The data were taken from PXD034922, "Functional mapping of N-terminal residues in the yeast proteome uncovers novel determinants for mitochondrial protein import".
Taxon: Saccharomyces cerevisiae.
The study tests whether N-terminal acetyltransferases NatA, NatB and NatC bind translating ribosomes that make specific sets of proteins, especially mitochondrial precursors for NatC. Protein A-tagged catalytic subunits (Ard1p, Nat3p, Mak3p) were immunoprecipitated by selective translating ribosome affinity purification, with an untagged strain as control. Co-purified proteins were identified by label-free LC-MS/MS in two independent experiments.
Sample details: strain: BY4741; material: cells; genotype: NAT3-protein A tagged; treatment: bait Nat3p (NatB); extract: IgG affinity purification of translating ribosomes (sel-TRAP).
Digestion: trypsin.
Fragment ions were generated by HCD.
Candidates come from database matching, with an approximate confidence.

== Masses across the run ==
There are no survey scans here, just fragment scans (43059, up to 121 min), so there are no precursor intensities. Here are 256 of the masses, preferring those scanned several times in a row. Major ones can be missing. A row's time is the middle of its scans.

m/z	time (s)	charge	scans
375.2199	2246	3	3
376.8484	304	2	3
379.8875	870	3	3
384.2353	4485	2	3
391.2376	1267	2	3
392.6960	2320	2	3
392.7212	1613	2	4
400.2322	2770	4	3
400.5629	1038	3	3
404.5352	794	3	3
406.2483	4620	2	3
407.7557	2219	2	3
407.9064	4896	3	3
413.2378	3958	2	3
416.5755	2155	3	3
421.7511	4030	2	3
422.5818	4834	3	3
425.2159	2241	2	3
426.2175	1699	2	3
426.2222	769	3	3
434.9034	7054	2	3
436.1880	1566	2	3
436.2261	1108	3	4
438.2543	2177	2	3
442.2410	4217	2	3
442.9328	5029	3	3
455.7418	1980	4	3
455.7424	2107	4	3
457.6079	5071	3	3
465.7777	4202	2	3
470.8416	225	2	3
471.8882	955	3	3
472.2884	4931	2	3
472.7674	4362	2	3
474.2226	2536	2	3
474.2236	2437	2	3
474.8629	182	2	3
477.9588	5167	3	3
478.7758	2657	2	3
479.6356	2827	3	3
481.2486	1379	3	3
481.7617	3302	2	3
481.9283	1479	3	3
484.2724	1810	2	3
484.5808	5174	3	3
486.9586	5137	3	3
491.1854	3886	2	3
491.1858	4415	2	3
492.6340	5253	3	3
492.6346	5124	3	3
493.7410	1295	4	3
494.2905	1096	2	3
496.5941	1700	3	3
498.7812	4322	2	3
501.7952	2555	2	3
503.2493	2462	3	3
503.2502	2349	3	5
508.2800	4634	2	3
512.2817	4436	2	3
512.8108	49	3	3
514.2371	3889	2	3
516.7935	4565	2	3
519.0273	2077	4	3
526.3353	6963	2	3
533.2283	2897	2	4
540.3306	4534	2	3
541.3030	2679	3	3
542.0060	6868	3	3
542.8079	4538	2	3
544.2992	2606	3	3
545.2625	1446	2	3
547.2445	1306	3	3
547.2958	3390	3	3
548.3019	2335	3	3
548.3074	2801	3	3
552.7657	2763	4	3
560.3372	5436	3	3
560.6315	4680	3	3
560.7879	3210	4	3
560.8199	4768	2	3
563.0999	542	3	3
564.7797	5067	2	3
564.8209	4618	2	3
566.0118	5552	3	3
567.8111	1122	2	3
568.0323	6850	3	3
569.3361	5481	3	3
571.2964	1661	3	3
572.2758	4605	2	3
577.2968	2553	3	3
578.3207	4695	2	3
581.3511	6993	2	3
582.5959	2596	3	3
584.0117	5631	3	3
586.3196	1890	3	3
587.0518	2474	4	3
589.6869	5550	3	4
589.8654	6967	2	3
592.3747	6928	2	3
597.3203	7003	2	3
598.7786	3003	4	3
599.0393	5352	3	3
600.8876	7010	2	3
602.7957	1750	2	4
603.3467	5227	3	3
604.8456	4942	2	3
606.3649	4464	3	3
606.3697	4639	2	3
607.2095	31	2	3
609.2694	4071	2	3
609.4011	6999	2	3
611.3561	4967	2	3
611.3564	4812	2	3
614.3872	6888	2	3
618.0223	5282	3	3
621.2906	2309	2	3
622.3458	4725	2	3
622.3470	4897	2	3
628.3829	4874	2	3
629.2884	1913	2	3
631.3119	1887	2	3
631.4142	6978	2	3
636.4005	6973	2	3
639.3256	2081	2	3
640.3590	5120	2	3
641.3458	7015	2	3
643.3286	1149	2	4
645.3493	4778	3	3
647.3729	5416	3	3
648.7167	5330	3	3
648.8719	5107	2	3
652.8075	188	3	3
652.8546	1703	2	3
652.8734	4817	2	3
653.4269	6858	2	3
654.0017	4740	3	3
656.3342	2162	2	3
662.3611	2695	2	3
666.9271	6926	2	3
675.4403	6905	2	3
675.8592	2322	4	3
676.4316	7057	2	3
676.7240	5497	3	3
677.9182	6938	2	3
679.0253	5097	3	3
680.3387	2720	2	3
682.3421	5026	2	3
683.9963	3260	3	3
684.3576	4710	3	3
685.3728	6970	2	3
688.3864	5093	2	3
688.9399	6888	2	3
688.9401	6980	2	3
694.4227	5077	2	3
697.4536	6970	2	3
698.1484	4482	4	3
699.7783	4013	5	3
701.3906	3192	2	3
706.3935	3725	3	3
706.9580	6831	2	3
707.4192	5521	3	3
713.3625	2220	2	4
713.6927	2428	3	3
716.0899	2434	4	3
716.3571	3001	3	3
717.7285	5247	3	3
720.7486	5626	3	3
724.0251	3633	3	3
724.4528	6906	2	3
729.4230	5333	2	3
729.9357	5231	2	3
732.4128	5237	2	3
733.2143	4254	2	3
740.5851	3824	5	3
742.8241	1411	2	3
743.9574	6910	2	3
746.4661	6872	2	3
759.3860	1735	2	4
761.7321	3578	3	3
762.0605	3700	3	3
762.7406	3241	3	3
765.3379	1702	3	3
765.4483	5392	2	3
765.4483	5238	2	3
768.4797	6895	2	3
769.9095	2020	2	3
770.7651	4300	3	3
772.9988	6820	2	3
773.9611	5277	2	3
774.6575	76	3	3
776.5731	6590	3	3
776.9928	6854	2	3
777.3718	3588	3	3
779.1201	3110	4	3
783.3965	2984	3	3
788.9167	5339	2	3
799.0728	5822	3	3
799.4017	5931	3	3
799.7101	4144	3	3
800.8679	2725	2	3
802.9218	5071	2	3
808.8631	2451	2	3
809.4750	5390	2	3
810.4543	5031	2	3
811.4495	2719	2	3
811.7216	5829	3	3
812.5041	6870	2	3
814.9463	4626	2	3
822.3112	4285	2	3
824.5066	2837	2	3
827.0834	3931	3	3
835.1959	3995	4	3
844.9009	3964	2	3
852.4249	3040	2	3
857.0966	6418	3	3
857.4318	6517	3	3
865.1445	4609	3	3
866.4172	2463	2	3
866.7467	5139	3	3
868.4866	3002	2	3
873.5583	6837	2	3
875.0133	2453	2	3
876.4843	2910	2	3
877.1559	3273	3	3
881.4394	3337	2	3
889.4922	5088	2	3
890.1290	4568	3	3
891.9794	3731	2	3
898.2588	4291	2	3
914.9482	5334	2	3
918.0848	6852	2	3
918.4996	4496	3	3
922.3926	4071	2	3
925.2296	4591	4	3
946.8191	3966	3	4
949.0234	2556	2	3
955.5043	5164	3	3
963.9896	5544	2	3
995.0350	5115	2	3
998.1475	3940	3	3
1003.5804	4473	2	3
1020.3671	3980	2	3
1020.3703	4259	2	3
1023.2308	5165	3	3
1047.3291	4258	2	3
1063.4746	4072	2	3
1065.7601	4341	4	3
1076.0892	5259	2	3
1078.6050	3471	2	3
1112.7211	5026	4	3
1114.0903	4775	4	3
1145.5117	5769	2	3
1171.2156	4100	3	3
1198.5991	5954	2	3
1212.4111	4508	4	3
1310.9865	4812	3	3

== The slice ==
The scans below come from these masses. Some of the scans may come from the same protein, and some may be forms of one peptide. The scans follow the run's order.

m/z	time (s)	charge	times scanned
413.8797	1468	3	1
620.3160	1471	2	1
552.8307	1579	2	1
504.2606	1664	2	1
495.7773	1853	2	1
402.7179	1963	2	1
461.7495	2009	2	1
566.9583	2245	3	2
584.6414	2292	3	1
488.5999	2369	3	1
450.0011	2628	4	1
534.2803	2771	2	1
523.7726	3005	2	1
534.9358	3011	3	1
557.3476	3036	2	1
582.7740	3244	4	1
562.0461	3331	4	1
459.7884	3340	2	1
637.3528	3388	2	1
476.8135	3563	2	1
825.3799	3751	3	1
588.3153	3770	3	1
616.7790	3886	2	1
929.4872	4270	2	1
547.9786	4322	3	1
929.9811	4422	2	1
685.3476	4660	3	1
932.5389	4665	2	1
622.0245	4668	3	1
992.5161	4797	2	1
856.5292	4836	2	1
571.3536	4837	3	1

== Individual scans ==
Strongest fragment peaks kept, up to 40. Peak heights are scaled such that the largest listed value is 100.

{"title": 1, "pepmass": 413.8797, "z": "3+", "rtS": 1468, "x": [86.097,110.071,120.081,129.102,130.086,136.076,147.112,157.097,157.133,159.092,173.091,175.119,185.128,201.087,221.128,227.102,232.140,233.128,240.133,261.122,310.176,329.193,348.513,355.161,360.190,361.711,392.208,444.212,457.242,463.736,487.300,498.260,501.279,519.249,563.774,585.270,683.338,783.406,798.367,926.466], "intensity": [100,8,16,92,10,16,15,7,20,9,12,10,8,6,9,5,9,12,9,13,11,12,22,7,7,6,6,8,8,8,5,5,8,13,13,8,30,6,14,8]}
Marked peaks: immonium L/I 86.097, immonium F 120.081, y1-H2O 129.102, y1-NH3 130.086, immonium Y 136.076, y1 147.112, a2 157.133, internal-AE-CO 173.091, b2 185.128, internal-AE 201.087, internal-PE 227.102, y2 310.176, internal-AEKD 444.212, y3 457.242, y7++ 463.736, y8-H2O++ 519.249, y9++ 563.774, y5 683.338, y6 798.367, y7 926.466
Rank 1: LAEKDPEFYK
Probability: 0.99
Source protein: Nucleolar complex protein 2 (NOC2, P39744)

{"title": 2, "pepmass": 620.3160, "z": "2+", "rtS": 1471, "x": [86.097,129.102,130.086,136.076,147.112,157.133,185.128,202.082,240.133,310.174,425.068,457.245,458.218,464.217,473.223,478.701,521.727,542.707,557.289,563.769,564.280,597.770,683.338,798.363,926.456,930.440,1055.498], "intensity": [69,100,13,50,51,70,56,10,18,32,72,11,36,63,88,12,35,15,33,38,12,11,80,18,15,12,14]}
The same neutral mass as scan 1, at another charge and at about the same time. The peaks in common include that scan's b2, y1, y2, y3, y5, y6, y7 and y9++.
Marked peaks: immonium L/I 86.097, y1-H2O 129.102, y1-NH3 130.086, immonium Y 136.076, y1 147.112, a2 157.133, b2 185.128, y2 310.174, y3 457.245, b5 557.289, y9++ 563.769, y5 683.338, y6 798.363, y7 926.456, y8 1055.498
Rank 1: LAEKDPEFYK
Probability: 0.99
Source protein: Nucleolar complex protein 2 (NOC2, P39744)

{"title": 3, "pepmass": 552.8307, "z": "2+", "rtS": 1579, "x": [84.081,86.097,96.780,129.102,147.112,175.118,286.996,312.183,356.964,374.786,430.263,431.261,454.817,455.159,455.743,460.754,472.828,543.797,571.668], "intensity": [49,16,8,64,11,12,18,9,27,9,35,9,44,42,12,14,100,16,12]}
Marked peaks: no assignments
Rank 1: no reliable match

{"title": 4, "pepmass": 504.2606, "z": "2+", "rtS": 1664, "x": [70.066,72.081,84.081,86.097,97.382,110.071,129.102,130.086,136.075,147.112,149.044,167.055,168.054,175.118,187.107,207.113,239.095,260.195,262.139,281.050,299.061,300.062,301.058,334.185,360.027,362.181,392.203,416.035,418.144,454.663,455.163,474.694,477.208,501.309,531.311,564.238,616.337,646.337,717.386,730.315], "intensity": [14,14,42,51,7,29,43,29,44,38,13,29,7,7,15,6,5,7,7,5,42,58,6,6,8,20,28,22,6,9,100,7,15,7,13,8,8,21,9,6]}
Marked peaks: immonium P 70.066, immonium K-NH3 84.081, immonium L/I 86.097, immonium H 110.071, y1-H2O 129.102, y1-NH3 130.086, y1 147.112, b2-H2O 207.113, y2 260.195, a3 334.185, b3 362.181, y7++ 392.203, b4 477.208, y5 531.311, b5 564.238, y6 646.337, b7-H2O 730.315
Rank 1: [Gln->pyro-Glu]-QLHDSPSLK
Probability: 0.99
Source protein: Nucleolar complex protein 2 (NOC2, P39744)

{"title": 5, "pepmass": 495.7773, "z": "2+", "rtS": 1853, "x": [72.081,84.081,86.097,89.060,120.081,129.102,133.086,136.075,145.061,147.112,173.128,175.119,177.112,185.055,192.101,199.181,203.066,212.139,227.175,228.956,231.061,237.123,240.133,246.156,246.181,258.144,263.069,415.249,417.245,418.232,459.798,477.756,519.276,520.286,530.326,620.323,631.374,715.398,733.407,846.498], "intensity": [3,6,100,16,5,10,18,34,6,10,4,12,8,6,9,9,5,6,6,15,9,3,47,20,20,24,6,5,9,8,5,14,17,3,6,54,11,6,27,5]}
Marked peaks: immonium V 72.081, immonium K-NH3 84.081, immonium L/I 86.097, y1-H2O 129.102, b2 145.061, y1 147.112, internal-LL-CO 199.181, internal-LL 227.175, b3-H2O 240.133, y2 246.181, b3 258.144, y4 418.232, y5 519.276, y6 620.323, y7-H2O 715.398, y7 733.407, y8 846.498
Rank 1: GSLLTTGDVK
Probability: 0.99
Source protein: Target of rapamycin complex 1 subunit KOG1 (KOG1, P38873)

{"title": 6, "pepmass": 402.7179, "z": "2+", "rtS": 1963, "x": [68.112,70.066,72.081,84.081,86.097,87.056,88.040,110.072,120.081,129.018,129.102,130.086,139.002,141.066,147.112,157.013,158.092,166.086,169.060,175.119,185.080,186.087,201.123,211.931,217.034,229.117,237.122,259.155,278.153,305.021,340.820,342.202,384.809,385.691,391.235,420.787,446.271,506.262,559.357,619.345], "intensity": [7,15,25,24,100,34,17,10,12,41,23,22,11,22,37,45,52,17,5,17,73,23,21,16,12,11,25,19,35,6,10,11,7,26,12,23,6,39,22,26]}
Marked peaks: immonium K-NH3 84.081, immonium L/I 86.097, a1 87.056, immonium D 88.040, y1-H2O 129.102, y1-NH3 130.086, y1 147.112, a2 158.092, b2-NH3 169.060, b2 186.087, internal-ID-CO 201.123, internal-ID 229.117, y2 278.153, internal-IDI 342.202, y3 391.235, y4 506.262, y5 619.345
Rank 1: NAIDIMK
Probability: 0.99
Source protein: 3-methyl-2-oxobutanoate hydroxymethyltransferase (ECM31, P38122)

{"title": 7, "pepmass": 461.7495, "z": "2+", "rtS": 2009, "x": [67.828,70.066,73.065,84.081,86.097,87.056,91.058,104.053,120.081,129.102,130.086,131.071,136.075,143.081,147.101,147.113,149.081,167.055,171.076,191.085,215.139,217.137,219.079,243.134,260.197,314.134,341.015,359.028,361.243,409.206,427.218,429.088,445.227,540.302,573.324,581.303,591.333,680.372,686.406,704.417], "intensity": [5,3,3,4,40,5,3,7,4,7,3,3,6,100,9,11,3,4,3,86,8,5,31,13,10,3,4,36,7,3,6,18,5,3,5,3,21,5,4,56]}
Marked peaks: immonium K-NH3 84.081, immonium L/I 86.097, immonium M 104.053, y1-H2O 129.102, y1-NH3 130.086, y1 147.113, a2 191.085, internal-TL 215.139, b2 219.079, internal-LE 243.134, y2 260.197, y3 361.243, internal-LETT 445.227, y5-H2O 573.324, y5 591.333, y6-H2O 686.406, y6 704.417
Rank 1: SMLETTLK
Probability: 0.99
Source protein: Nucleolar complex protein 2 (NOC2, P39744)

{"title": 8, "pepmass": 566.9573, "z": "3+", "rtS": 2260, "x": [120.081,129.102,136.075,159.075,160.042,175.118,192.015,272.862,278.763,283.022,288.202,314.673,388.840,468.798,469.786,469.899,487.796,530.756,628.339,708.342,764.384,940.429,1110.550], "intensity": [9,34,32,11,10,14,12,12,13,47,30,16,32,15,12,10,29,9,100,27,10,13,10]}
Marked peaks: immonium Y 136.075, y1 175.118, y2 288.202, y5++ 314.673, y5 628.339, b7 708.342, b9-H2O 940.429
Rank 1: SHQLGGQYSIPQDLR
Probability: 0.90
Source protein: U2 snRNP component HSH155 (HSH155, P49955)

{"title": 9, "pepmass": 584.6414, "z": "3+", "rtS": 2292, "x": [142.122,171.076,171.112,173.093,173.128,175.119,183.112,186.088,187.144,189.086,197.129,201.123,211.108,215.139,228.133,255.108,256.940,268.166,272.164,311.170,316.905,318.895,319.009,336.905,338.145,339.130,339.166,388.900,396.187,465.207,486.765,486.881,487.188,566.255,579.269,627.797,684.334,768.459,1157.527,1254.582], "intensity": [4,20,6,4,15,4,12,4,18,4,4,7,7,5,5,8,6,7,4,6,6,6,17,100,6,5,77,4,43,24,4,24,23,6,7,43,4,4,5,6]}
Marked peaks: y1 175.119, a2 187.144, b2-H2O 197.129, b2 215.139, b3-H2O 268.166, y4 566.255, y9++ 579.269, y10++ 627.797, y11++ 684.334, y9 1157.527, y10 1254.582
Rank 1: ITAVLPPQQTHFEDR
Probability: 0.90
Source protein: U3 small nucleolar ribonucleoprotein protein LCP5 (LCP5, P40079)

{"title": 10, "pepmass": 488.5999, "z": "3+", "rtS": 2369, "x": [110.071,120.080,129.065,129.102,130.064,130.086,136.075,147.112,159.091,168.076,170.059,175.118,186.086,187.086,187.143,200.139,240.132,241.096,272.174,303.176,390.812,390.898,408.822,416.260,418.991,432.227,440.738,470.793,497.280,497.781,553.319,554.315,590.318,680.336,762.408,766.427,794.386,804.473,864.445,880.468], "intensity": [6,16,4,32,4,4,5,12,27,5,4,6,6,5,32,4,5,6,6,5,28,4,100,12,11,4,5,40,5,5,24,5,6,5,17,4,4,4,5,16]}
Marked peaks: immonium H 110.071, immonium W 159.091, b2-H2O 168.076, y1 175.118, b2 186.086, y2 303.176, y3 416.260, y7-NH3++ 432.227, y7++ 440.738, y8++ 497.280, y8++ 13C 497.781, y4 553.319, y9++ 590.318, y6 766.427, b7-H2O 794.386, y7 880.468
Rank 1: QGVWINNVHLQR
Probability: 0.99
Source protein: Target of rapamycin complex 1 subunit KOG1 (KOG1, P38873)

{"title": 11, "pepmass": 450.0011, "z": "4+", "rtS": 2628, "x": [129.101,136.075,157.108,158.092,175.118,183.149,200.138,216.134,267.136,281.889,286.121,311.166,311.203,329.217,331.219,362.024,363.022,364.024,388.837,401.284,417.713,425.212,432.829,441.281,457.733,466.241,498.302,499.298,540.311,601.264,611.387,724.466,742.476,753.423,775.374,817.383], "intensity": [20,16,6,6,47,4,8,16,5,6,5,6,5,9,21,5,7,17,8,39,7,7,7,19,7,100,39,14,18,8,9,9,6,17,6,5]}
Marked peaks: y1-H2O 157.108, y1-NH3 158.092, y1 175.118, b2 216.134, internal-PGM 286.121, y8+++ 311.166, b3-H2O 311.203, b3 329.217, y2 331.219, y7++ 417.713, internal-PNVN 425.212, y8++ 466.241, b5 540.311, internal-PGMLSD 601.264, b7 753.423
Rank 1: SKIPNVNIPGMLSDRR
Probability: 0.99
Source protein: Target of rapamycin complex 1 subunit KOG1 (KOG1, P38873)

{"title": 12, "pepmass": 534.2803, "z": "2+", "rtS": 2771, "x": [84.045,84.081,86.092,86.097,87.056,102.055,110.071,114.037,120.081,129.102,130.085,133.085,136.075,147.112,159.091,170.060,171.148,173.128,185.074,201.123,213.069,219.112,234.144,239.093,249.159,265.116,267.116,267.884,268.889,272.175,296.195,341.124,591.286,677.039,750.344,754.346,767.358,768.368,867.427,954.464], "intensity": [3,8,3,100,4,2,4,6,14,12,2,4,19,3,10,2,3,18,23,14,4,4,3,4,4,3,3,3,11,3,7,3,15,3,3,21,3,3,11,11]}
Marked peaks: immonium K-NH3 84.081, immonium L/I 86.097, immonium N 87.056, y1-H2O 129.102, y1-NH3 130.085, immonium Y 136.075, y1 147.112, immonium W 159.091, a2 173.128, b2 201.123, y2 234.144, b3-H2O 296.195, y5 591.286, y6 754.346, y7 867.427, y8 954.464
Rank 1: LSIYGNWSK
Probability: 0.99
Source protein: Target of rapamycin complex 1 subunit KOG1 (KOG1, P38873)

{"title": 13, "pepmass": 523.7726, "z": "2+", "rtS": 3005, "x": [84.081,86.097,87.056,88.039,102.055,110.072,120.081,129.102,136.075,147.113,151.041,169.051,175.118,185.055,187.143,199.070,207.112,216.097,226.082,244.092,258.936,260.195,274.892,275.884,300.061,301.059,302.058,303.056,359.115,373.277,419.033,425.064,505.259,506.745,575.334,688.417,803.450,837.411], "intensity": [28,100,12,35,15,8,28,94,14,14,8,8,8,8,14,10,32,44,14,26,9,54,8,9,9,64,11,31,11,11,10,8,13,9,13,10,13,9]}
Marked peaks: immonium K-NH3 84.081, immonium L/I 86.097, a1 87.056, immonium D 88.039, immonium E 102.055, a2 216.097, b2-H2O 226.082, b2 244.092, y2 260.195, b3 359.115, y3 373.277, y5 575.334, y6 688.417, y7 803.450
Rank 1: NEDLSDIKL
Probability: 0.85
Next best: none of these (0.15)
Source protein: Ribosome biogenesis protein UTP30 (UTP30, P36144)

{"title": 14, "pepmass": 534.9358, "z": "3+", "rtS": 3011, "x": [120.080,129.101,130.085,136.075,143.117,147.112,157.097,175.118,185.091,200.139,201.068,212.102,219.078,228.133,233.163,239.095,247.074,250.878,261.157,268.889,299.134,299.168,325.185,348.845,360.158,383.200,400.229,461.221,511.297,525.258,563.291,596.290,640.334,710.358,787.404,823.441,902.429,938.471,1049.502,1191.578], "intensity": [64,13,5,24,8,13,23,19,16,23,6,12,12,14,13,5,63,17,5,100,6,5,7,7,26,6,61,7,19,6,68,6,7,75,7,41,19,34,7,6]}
Marked peaks: immonium F 120.080, y1-H2O 129.101, y1-NH3 130.085, y1 147.112, a2 157.097, b2 185.091, b3 299.134, internal-NLA 299.168, internal-PNL 325.185, y4 511.297, y8++ 525.258, y10++ 596.290, y5 640.334, y6 787.404, y7 902.429, y8 1049.502, y10 1191.578
Rank 1: SPNLAAFDFEHNIK
Probability: 0.99
Source protein: Nucleolar complex protein 2 (NOC2, P39744)

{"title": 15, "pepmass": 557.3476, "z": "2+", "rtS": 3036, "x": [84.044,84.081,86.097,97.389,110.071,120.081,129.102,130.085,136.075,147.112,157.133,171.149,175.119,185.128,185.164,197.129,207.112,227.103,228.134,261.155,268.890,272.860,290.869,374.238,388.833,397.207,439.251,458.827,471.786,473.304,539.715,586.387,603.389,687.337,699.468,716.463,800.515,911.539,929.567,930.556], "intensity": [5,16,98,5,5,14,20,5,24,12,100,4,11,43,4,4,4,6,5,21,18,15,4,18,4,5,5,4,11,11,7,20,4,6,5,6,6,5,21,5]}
Marked peaks: immonium E-H2O 84.044, immonium K-NH3 84.081, immonium L/I 86.097, y1-H2O 129.102, y1-NH3 130.085, y1 147.112, a2 157.133, b2 185.128, internal-IN 228.134, y2 261.155, y3 374.238, b4-H2O 397.207, y4 473.304, y5 586.387, y6 699.468, y7 800.515, y8-H2O 911.539, y8 929.567
Rank 1: AIETILVINK
Probability: 0.99
Source protein: Trafficking protein particle complex subunit 23 (TRS23, Q03784)

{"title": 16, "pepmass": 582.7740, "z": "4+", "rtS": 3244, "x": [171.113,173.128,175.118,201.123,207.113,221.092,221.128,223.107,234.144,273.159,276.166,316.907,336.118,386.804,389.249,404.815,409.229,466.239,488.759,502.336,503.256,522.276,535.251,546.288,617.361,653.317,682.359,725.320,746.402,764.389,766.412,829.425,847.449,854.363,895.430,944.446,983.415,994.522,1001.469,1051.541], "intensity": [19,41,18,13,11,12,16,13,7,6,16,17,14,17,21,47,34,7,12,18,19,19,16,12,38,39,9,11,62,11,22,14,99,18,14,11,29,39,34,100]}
Marked peaks: a2 173.128, y1 175.118, b2 201.123, y3 409.229, y9++ 535.251, y4 546.288, y6 764.389, y7 895.430
Rank 1: SLSYSSTSDAFLSSMAFHPHR
Probability: 0.90
Source protein: Target of rapamycin complex 1 subunit KOG1 (KOG1, P38873)

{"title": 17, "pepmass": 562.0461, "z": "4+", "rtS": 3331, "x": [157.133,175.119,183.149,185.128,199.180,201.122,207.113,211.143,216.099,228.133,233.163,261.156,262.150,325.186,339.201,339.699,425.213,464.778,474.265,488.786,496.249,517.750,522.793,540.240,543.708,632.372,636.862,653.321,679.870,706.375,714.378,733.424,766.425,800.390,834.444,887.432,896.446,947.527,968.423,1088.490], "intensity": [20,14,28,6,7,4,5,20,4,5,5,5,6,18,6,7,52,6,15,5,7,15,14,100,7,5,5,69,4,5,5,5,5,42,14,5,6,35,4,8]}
Marked peaks: y1 175.119, internal-PL-CO 183.149, internal-PL 211.143, internal-LN 228.133, y2 262.150, internal-PLN 325.186, internal-PLQ 339.201, y3 425.213, b8++ 474.265, b4 496.249, b9++ 522.793, y4 540.240, y5 653.321, b12++ 679.870, b13-H2O++ 714.378, y6 800.390, b7 834.444, y7 887.432, b8 947.527, y9 1088.490
Rank 1: KHTEPLQLPLNSSFLDYSR
Probability: 0.99
Source protein: Target of rapamycin complex 1 subunit KOG1 (KOG1, P38873)

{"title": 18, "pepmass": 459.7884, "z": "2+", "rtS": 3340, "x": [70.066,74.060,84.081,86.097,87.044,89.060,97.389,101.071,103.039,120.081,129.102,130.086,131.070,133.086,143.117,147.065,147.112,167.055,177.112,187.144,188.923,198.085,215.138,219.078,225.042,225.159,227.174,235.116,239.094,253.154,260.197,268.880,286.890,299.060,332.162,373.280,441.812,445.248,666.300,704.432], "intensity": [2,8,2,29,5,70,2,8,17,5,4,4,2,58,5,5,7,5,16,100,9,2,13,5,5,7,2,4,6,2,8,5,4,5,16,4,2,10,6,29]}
Marked peaks: a1 74.060, immonium K-NH3 84.081, immonium L/I 86.097, y1-H2O 129.102, y1-NH3 130.086, y1 147.112, a2 187.144, b2 215.138, internal-SM 219.078, internal-LL 227.174, y2 260.197, internal-LSM 332.162, y3 373.280, internal-LSML 445.248, y6 704.432
Rank 1: TLSMLLLK
Probability: 0.95
Source protein: U2 snRNP component HSH155 (HSH155, P49955)

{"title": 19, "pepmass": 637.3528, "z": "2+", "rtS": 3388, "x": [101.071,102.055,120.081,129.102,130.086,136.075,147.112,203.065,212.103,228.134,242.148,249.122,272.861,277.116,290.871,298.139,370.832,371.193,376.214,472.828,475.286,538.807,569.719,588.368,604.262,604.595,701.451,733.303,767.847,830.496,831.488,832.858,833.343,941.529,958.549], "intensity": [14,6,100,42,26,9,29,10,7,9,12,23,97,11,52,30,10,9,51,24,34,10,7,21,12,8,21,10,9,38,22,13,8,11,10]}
Marked peaks: immonium Q 101.071, immonium E 102.055, y1-H2O 129.102, y1-NH3 130.086, y1 147.112, b2 203.065, b3-H2O 298.139, internal-LQE 371.193, y3 376.214, y4 475.286, y5 588.368, y6 701.451, y7 830.496, y8-NH3 941.529, y8 958.549
Rank 1: DSLQELLVTQK
Probability: 0.99
Source protein: Pre-mRNA-splicing factor CWC15 (CWC15, Q03772)

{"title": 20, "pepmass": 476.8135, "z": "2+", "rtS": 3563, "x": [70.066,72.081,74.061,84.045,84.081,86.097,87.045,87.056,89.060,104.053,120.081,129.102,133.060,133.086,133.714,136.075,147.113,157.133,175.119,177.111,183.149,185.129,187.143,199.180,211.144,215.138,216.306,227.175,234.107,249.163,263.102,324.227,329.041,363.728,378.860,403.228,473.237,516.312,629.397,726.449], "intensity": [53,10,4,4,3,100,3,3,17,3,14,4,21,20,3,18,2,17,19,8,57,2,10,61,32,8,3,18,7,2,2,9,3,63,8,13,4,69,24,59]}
Marked peaks: immonium P 70.066, immonium L/I 86.097, y1 175.119, internal-LP-CO 183.149, a2 199.180, internal-LP 211.144, b2 227.175, b3 324.227, y6++ 363.728, y3 403.228, y4 516.312, y5 629.397, y6 726.449
Rank 1: LLPILLDR
Probability: 0.99
Source protein: U2 snRNP component HSH155 (HSH155, P49955)

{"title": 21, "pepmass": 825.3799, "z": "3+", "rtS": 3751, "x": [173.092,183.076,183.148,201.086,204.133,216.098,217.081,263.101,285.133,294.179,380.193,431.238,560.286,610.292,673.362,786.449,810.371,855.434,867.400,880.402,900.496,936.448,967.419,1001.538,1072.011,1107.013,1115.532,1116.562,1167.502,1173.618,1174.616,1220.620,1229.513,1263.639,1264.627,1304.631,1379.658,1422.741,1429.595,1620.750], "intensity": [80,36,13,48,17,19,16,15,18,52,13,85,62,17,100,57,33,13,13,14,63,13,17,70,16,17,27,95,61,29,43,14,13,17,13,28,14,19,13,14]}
Marked peaks: no assignments
Rank 1: none found

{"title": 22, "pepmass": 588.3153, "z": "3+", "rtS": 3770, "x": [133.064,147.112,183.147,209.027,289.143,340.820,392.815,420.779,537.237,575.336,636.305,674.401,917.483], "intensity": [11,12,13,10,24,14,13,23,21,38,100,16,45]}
Marked peaks: y1 147.112, b5 537.237, y5 575.336, b6 636.305, y6 674.401, y8 917.483
Rank 1: GHDLNVPLNEVIDSLK
Probability: 0.90
Source protein: Myosin light chain 2 (MLC2, Q06580)

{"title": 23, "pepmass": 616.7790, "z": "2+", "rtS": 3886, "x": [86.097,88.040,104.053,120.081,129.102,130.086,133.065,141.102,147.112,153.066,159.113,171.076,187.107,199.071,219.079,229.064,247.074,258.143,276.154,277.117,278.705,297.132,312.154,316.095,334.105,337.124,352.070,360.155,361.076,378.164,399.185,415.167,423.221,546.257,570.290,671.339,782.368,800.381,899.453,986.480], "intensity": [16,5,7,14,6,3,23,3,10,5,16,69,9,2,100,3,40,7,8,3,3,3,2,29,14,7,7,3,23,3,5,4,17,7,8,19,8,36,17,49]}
Marked peaks: a1 88.040, immonium M 104.053, immonium F 120.081, y1-H2O 129.102, y1-NH3 130.086, y1 147.112, internal-SV-CO 159.113, internal-SV 187.107, a2 219.079, b2-H2O 229.064, b2 247.074, y2-H2O 258.143, y2 276.154, internal-FE 277.117, b3-H2O 316.095, b3 334.105, internal-ETF-H2O 360.155, internal-ETF 378.164, b4-H2O 415.167, y3 423.221, y4 570.290, y5 671.339, y6-H2O 782.368, y6 800.381, y7 899.453, y8 986.480
Rank 1: DMSVETFFEK
Probability: 0.99
Source protein: Nucleolar complex protein 2 (NOC2, P39744)

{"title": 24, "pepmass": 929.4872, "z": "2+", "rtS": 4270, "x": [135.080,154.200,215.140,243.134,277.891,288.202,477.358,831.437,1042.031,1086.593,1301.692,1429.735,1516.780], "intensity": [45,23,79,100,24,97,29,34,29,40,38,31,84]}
Marked peaks: a2 215.140, b2 243.134, y2 288.202, y6 831.437, y9 1086.593, y11 1301.692, y13 1429.735, y14 1516.780
Rank 1: ELVSGATNGVVELWDIR
Probability: 0.90
Source protein: Target of rapamycin complex 1 subunit KOG1 (KOG1, P38873)

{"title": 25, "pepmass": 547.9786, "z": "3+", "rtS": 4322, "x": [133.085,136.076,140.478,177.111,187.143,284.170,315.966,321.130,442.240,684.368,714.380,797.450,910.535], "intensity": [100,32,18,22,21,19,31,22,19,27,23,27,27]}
Marked peaks: immonium Y 136.076, y2 284.170, y4 442.240, y6 684.368, b6-H2O 714.380, y7 797.450, y8 910.535
Rank 1: QVIDYILLELSAHK
Probability: 0.90
Source protein: Target of rapamycin complex 1 subunit KOG1 (KOG1, P38873)

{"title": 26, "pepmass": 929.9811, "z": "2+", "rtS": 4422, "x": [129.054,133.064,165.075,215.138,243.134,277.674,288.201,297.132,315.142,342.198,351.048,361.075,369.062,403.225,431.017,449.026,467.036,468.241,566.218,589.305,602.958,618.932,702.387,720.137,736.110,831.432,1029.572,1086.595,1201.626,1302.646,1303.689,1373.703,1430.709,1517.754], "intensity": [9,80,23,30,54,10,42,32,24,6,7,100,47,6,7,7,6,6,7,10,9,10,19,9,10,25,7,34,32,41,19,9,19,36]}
Relative to scan 24, this peptide measures about 0.99 Da heavier. Shared peaks include that scan's b2, y2, y6 and y9. Shifted by that mass: that scan's y13 to 1430.709, y14 to 1517.754.
Marked peaks: a2 215.138, b2 243.134, y2 288.201, b3 342.198, y3 403.225, b5-H2O 468.241, y4 589.305, y5 702.387, y6 831.432, y8 1029.572, y9 1086.595, y10 1201.626, y11 1302.646, y12 1373.703, y13 1430.709, y14 1517.754
Rank 1: ELVSGATN[Deamidated]GVVELWDIR
Probability: 0.99
Source protein: Target of rapamycin complex 1 subunit KOG1 (KOG1, P38873)

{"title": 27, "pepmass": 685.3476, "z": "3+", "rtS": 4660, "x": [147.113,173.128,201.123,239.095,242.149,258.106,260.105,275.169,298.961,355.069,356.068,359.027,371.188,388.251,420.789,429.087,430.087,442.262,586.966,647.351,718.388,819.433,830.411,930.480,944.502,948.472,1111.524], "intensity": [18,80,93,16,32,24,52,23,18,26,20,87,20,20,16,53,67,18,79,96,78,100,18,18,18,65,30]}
Marked peaks: y1 147.113, a2 173.128, b2 201.123, internal-LQ 242.149, internal-QE 258.106, internal-QM 260.105, y2 275.169, internal-QEL 371.188, y3 388.251, b4 442.262, y5 647.351, y6 718.388, y7 819.433, b7 830.411, y8-H2O 930.480, y8 948.472, y9 1111.524
Rank 1: SLLQMQELYETAMQLQK
Probability: 0.99
Source protein: 3-methyl-2-oxobutanoate hydroxymethyltransferase (ECM31, P38122)

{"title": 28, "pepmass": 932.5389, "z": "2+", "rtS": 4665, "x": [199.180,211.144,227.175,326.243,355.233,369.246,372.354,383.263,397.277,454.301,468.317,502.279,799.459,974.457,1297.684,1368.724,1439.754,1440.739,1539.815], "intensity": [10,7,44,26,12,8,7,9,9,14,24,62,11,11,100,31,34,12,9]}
Marked peaks: a2 199.180, internal-PL 211.144, b2 227.175, b3 326.243, internal-LVVA 383.263, y4 502.279, y8 974.457, y11 1297.684, y12 1368.724, y13 1439.754
Rank 1: ILVVAAPLLIDEDPMVR
Probability: 0.90
Source protein: U2 snRNP component HSH155 (HSH155, P49955)

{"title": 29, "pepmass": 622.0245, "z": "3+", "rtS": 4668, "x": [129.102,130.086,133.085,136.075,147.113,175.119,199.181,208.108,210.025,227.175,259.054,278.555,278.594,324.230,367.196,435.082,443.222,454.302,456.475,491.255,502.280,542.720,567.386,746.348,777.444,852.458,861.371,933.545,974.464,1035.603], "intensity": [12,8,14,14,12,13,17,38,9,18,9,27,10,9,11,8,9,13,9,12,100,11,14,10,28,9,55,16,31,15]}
Same neutral mass as scan 28, at another charge and at about the same time. The peaks in common include that scan's b2, y4 and y8.
Marked peaks: y1 175.119, a2 199.181, b2 227.175, internal-PLL 324.230, y4 502.280, b6 567.386, y6 746.348, y7 861.371, y8 974.464
Rank 1: ILVVAAPLLIDEDPMVR
Probability: 0.90
Source protein: U2 snRNP component HSH155 (HSH155, P49955)

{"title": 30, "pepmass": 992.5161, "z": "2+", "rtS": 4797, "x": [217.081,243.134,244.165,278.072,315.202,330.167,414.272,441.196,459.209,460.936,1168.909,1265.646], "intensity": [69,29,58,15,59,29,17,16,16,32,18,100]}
Marked peaks: b2 217.081, internal-EL 243.134, y2 244.165, y3 315.202, b3 330.167, y4 414.272, b4-H2O 441.196, b4 459.209, y11 1265.646
Rank 1: SELEFLGQEYFNIVAPK
Probability: 0.90
Source protein: Golgi to ER traffic protein 4 (GET4, Q12125)

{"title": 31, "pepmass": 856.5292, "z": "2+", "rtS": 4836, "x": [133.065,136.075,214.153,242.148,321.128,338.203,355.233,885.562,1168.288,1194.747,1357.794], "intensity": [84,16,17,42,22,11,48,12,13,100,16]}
Marked peaks: immonium Y 136.075, a2 214.153, b2 242.148, b3-NH3 338.203, b3 355.233, y8 885.562, y11 1194.747, y12 1357.794
Rank 1: QLIYPLVQVTLGVIR
Probability: 0.90
Source protein: Nucleolar complex protein 2 (NOC2, P39744)

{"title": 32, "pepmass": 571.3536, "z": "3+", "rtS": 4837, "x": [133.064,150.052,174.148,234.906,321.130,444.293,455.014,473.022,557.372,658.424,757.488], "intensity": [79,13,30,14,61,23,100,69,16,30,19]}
Marked peaks: y4 444.293, y5 557.372, y6 658.424, y7 757.488
Rank 1: QLIYPLVQVTLGVIR
Probability: 0.90
Source protein: Nucleolar complex protein 2 (NOC2, P39744)

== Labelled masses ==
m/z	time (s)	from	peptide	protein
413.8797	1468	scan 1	LAEKDPEFYK	NOC2
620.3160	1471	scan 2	LAEKDPEFYK	NOC2
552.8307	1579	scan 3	not assigned	-
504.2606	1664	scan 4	[Gln->pyro-Glu]-QLHDSPSLK	NOC2
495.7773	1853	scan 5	GSLLTTGDVK	KOG1
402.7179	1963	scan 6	NAIDIMK	ECM31
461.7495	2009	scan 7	SMLETTLK	NOC2
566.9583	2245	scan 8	SHQLGGQYSIPQDLR	HSH155
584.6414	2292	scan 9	ITAVLPPQQTHFEDR	LCP5
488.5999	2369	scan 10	QGVWINNVHLQR	KOG1
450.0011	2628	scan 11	SKIPNVNIPGMLSDRR	KOG1
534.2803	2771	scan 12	LSIYGNWSK	KOG1
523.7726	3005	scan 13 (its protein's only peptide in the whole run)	NEDLSDIKL	UTP30 (rests on one peptide)
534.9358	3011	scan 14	SPNLAAFDFEHNIK	NOC2
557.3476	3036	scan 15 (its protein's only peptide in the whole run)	AIETILVINK	TRS23 (rests on one peptide)
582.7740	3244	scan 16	SLSYSSTSDAFLSSMAFHPHR	KOG1
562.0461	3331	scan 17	KHTEPLQLPLNSSFLDYSR	KOG1
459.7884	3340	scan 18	TLSMLLLK	HSH155
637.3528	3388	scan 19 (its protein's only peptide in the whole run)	DSLQELLVTQK	CWC15 (rests on one peptide)
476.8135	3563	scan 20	LLPILLDR	HSH155
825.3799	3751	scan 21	not assigned	-
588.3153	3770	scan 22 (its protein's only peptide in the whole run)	GHDLNVPLNEVIDSLK	MLC2 (rests on one peptide)
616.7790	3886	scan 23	DMSVETFFEK	NOC2
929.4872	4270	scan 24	ELVSGATNGVVELWDIR	KOG1
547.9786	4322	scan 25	QVIDYILLELSAHK	KOG1
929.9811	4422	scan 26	ELVSGATN[Deamidated]GVVELWDIR	KOG1
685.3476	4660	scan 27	SLLQMQELYETAMQLQK	ECM31
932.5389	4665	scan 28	ILVVAAPLLIDEDPMVR	HSH155
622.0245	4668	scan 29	ILVVAAPLLIDEDPMVR	HSH155
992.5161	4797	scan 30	SELEFLGQEYFNIVAPK	GET4
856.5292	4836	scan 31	QLIYPLVQVTLGVIR	NOC2
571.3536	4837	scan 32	QLIYPLVQVTLGVIR	NOC2

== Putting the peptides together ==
- Scans 1, 2, 4, 7, 14, 23, 31 and 32: 6 peptides of Nucleolar complex protein 2 (NOC2, P39744). These scans cover residues 68-77, 117-126, 189-197, 352-359, 470-484 and 535-548 of its 710 residues.
- Scans 5, 10, 11, 12, 16, 17, 24, 25 and 26: 8 peptides of Target of rapamycin complex 1 subunit KOG1 (KOG1, P38873). These scans cover residues 333-348, 988-1001, 1131-1149, 1193-1201, 1322-1331, 1401-1412, 1417-1433 and 1511-1531 of its 1557 residues.
- Scans 6 and 27: 2 peptides of 3-methyl-2-oxobutanoate hydroxymethyltransferase (ECM31, P38122). These scans cover residues 122-128 and 187-203 of its 312 residues.
- Scans 8, 18, 20, 28 and 29: 4 peptides of U2 snRNP component HSH155 (HSH155, P49955). These scans cover residues 16-30, 165-172, 204-211 and 243-259 of its 971 residues.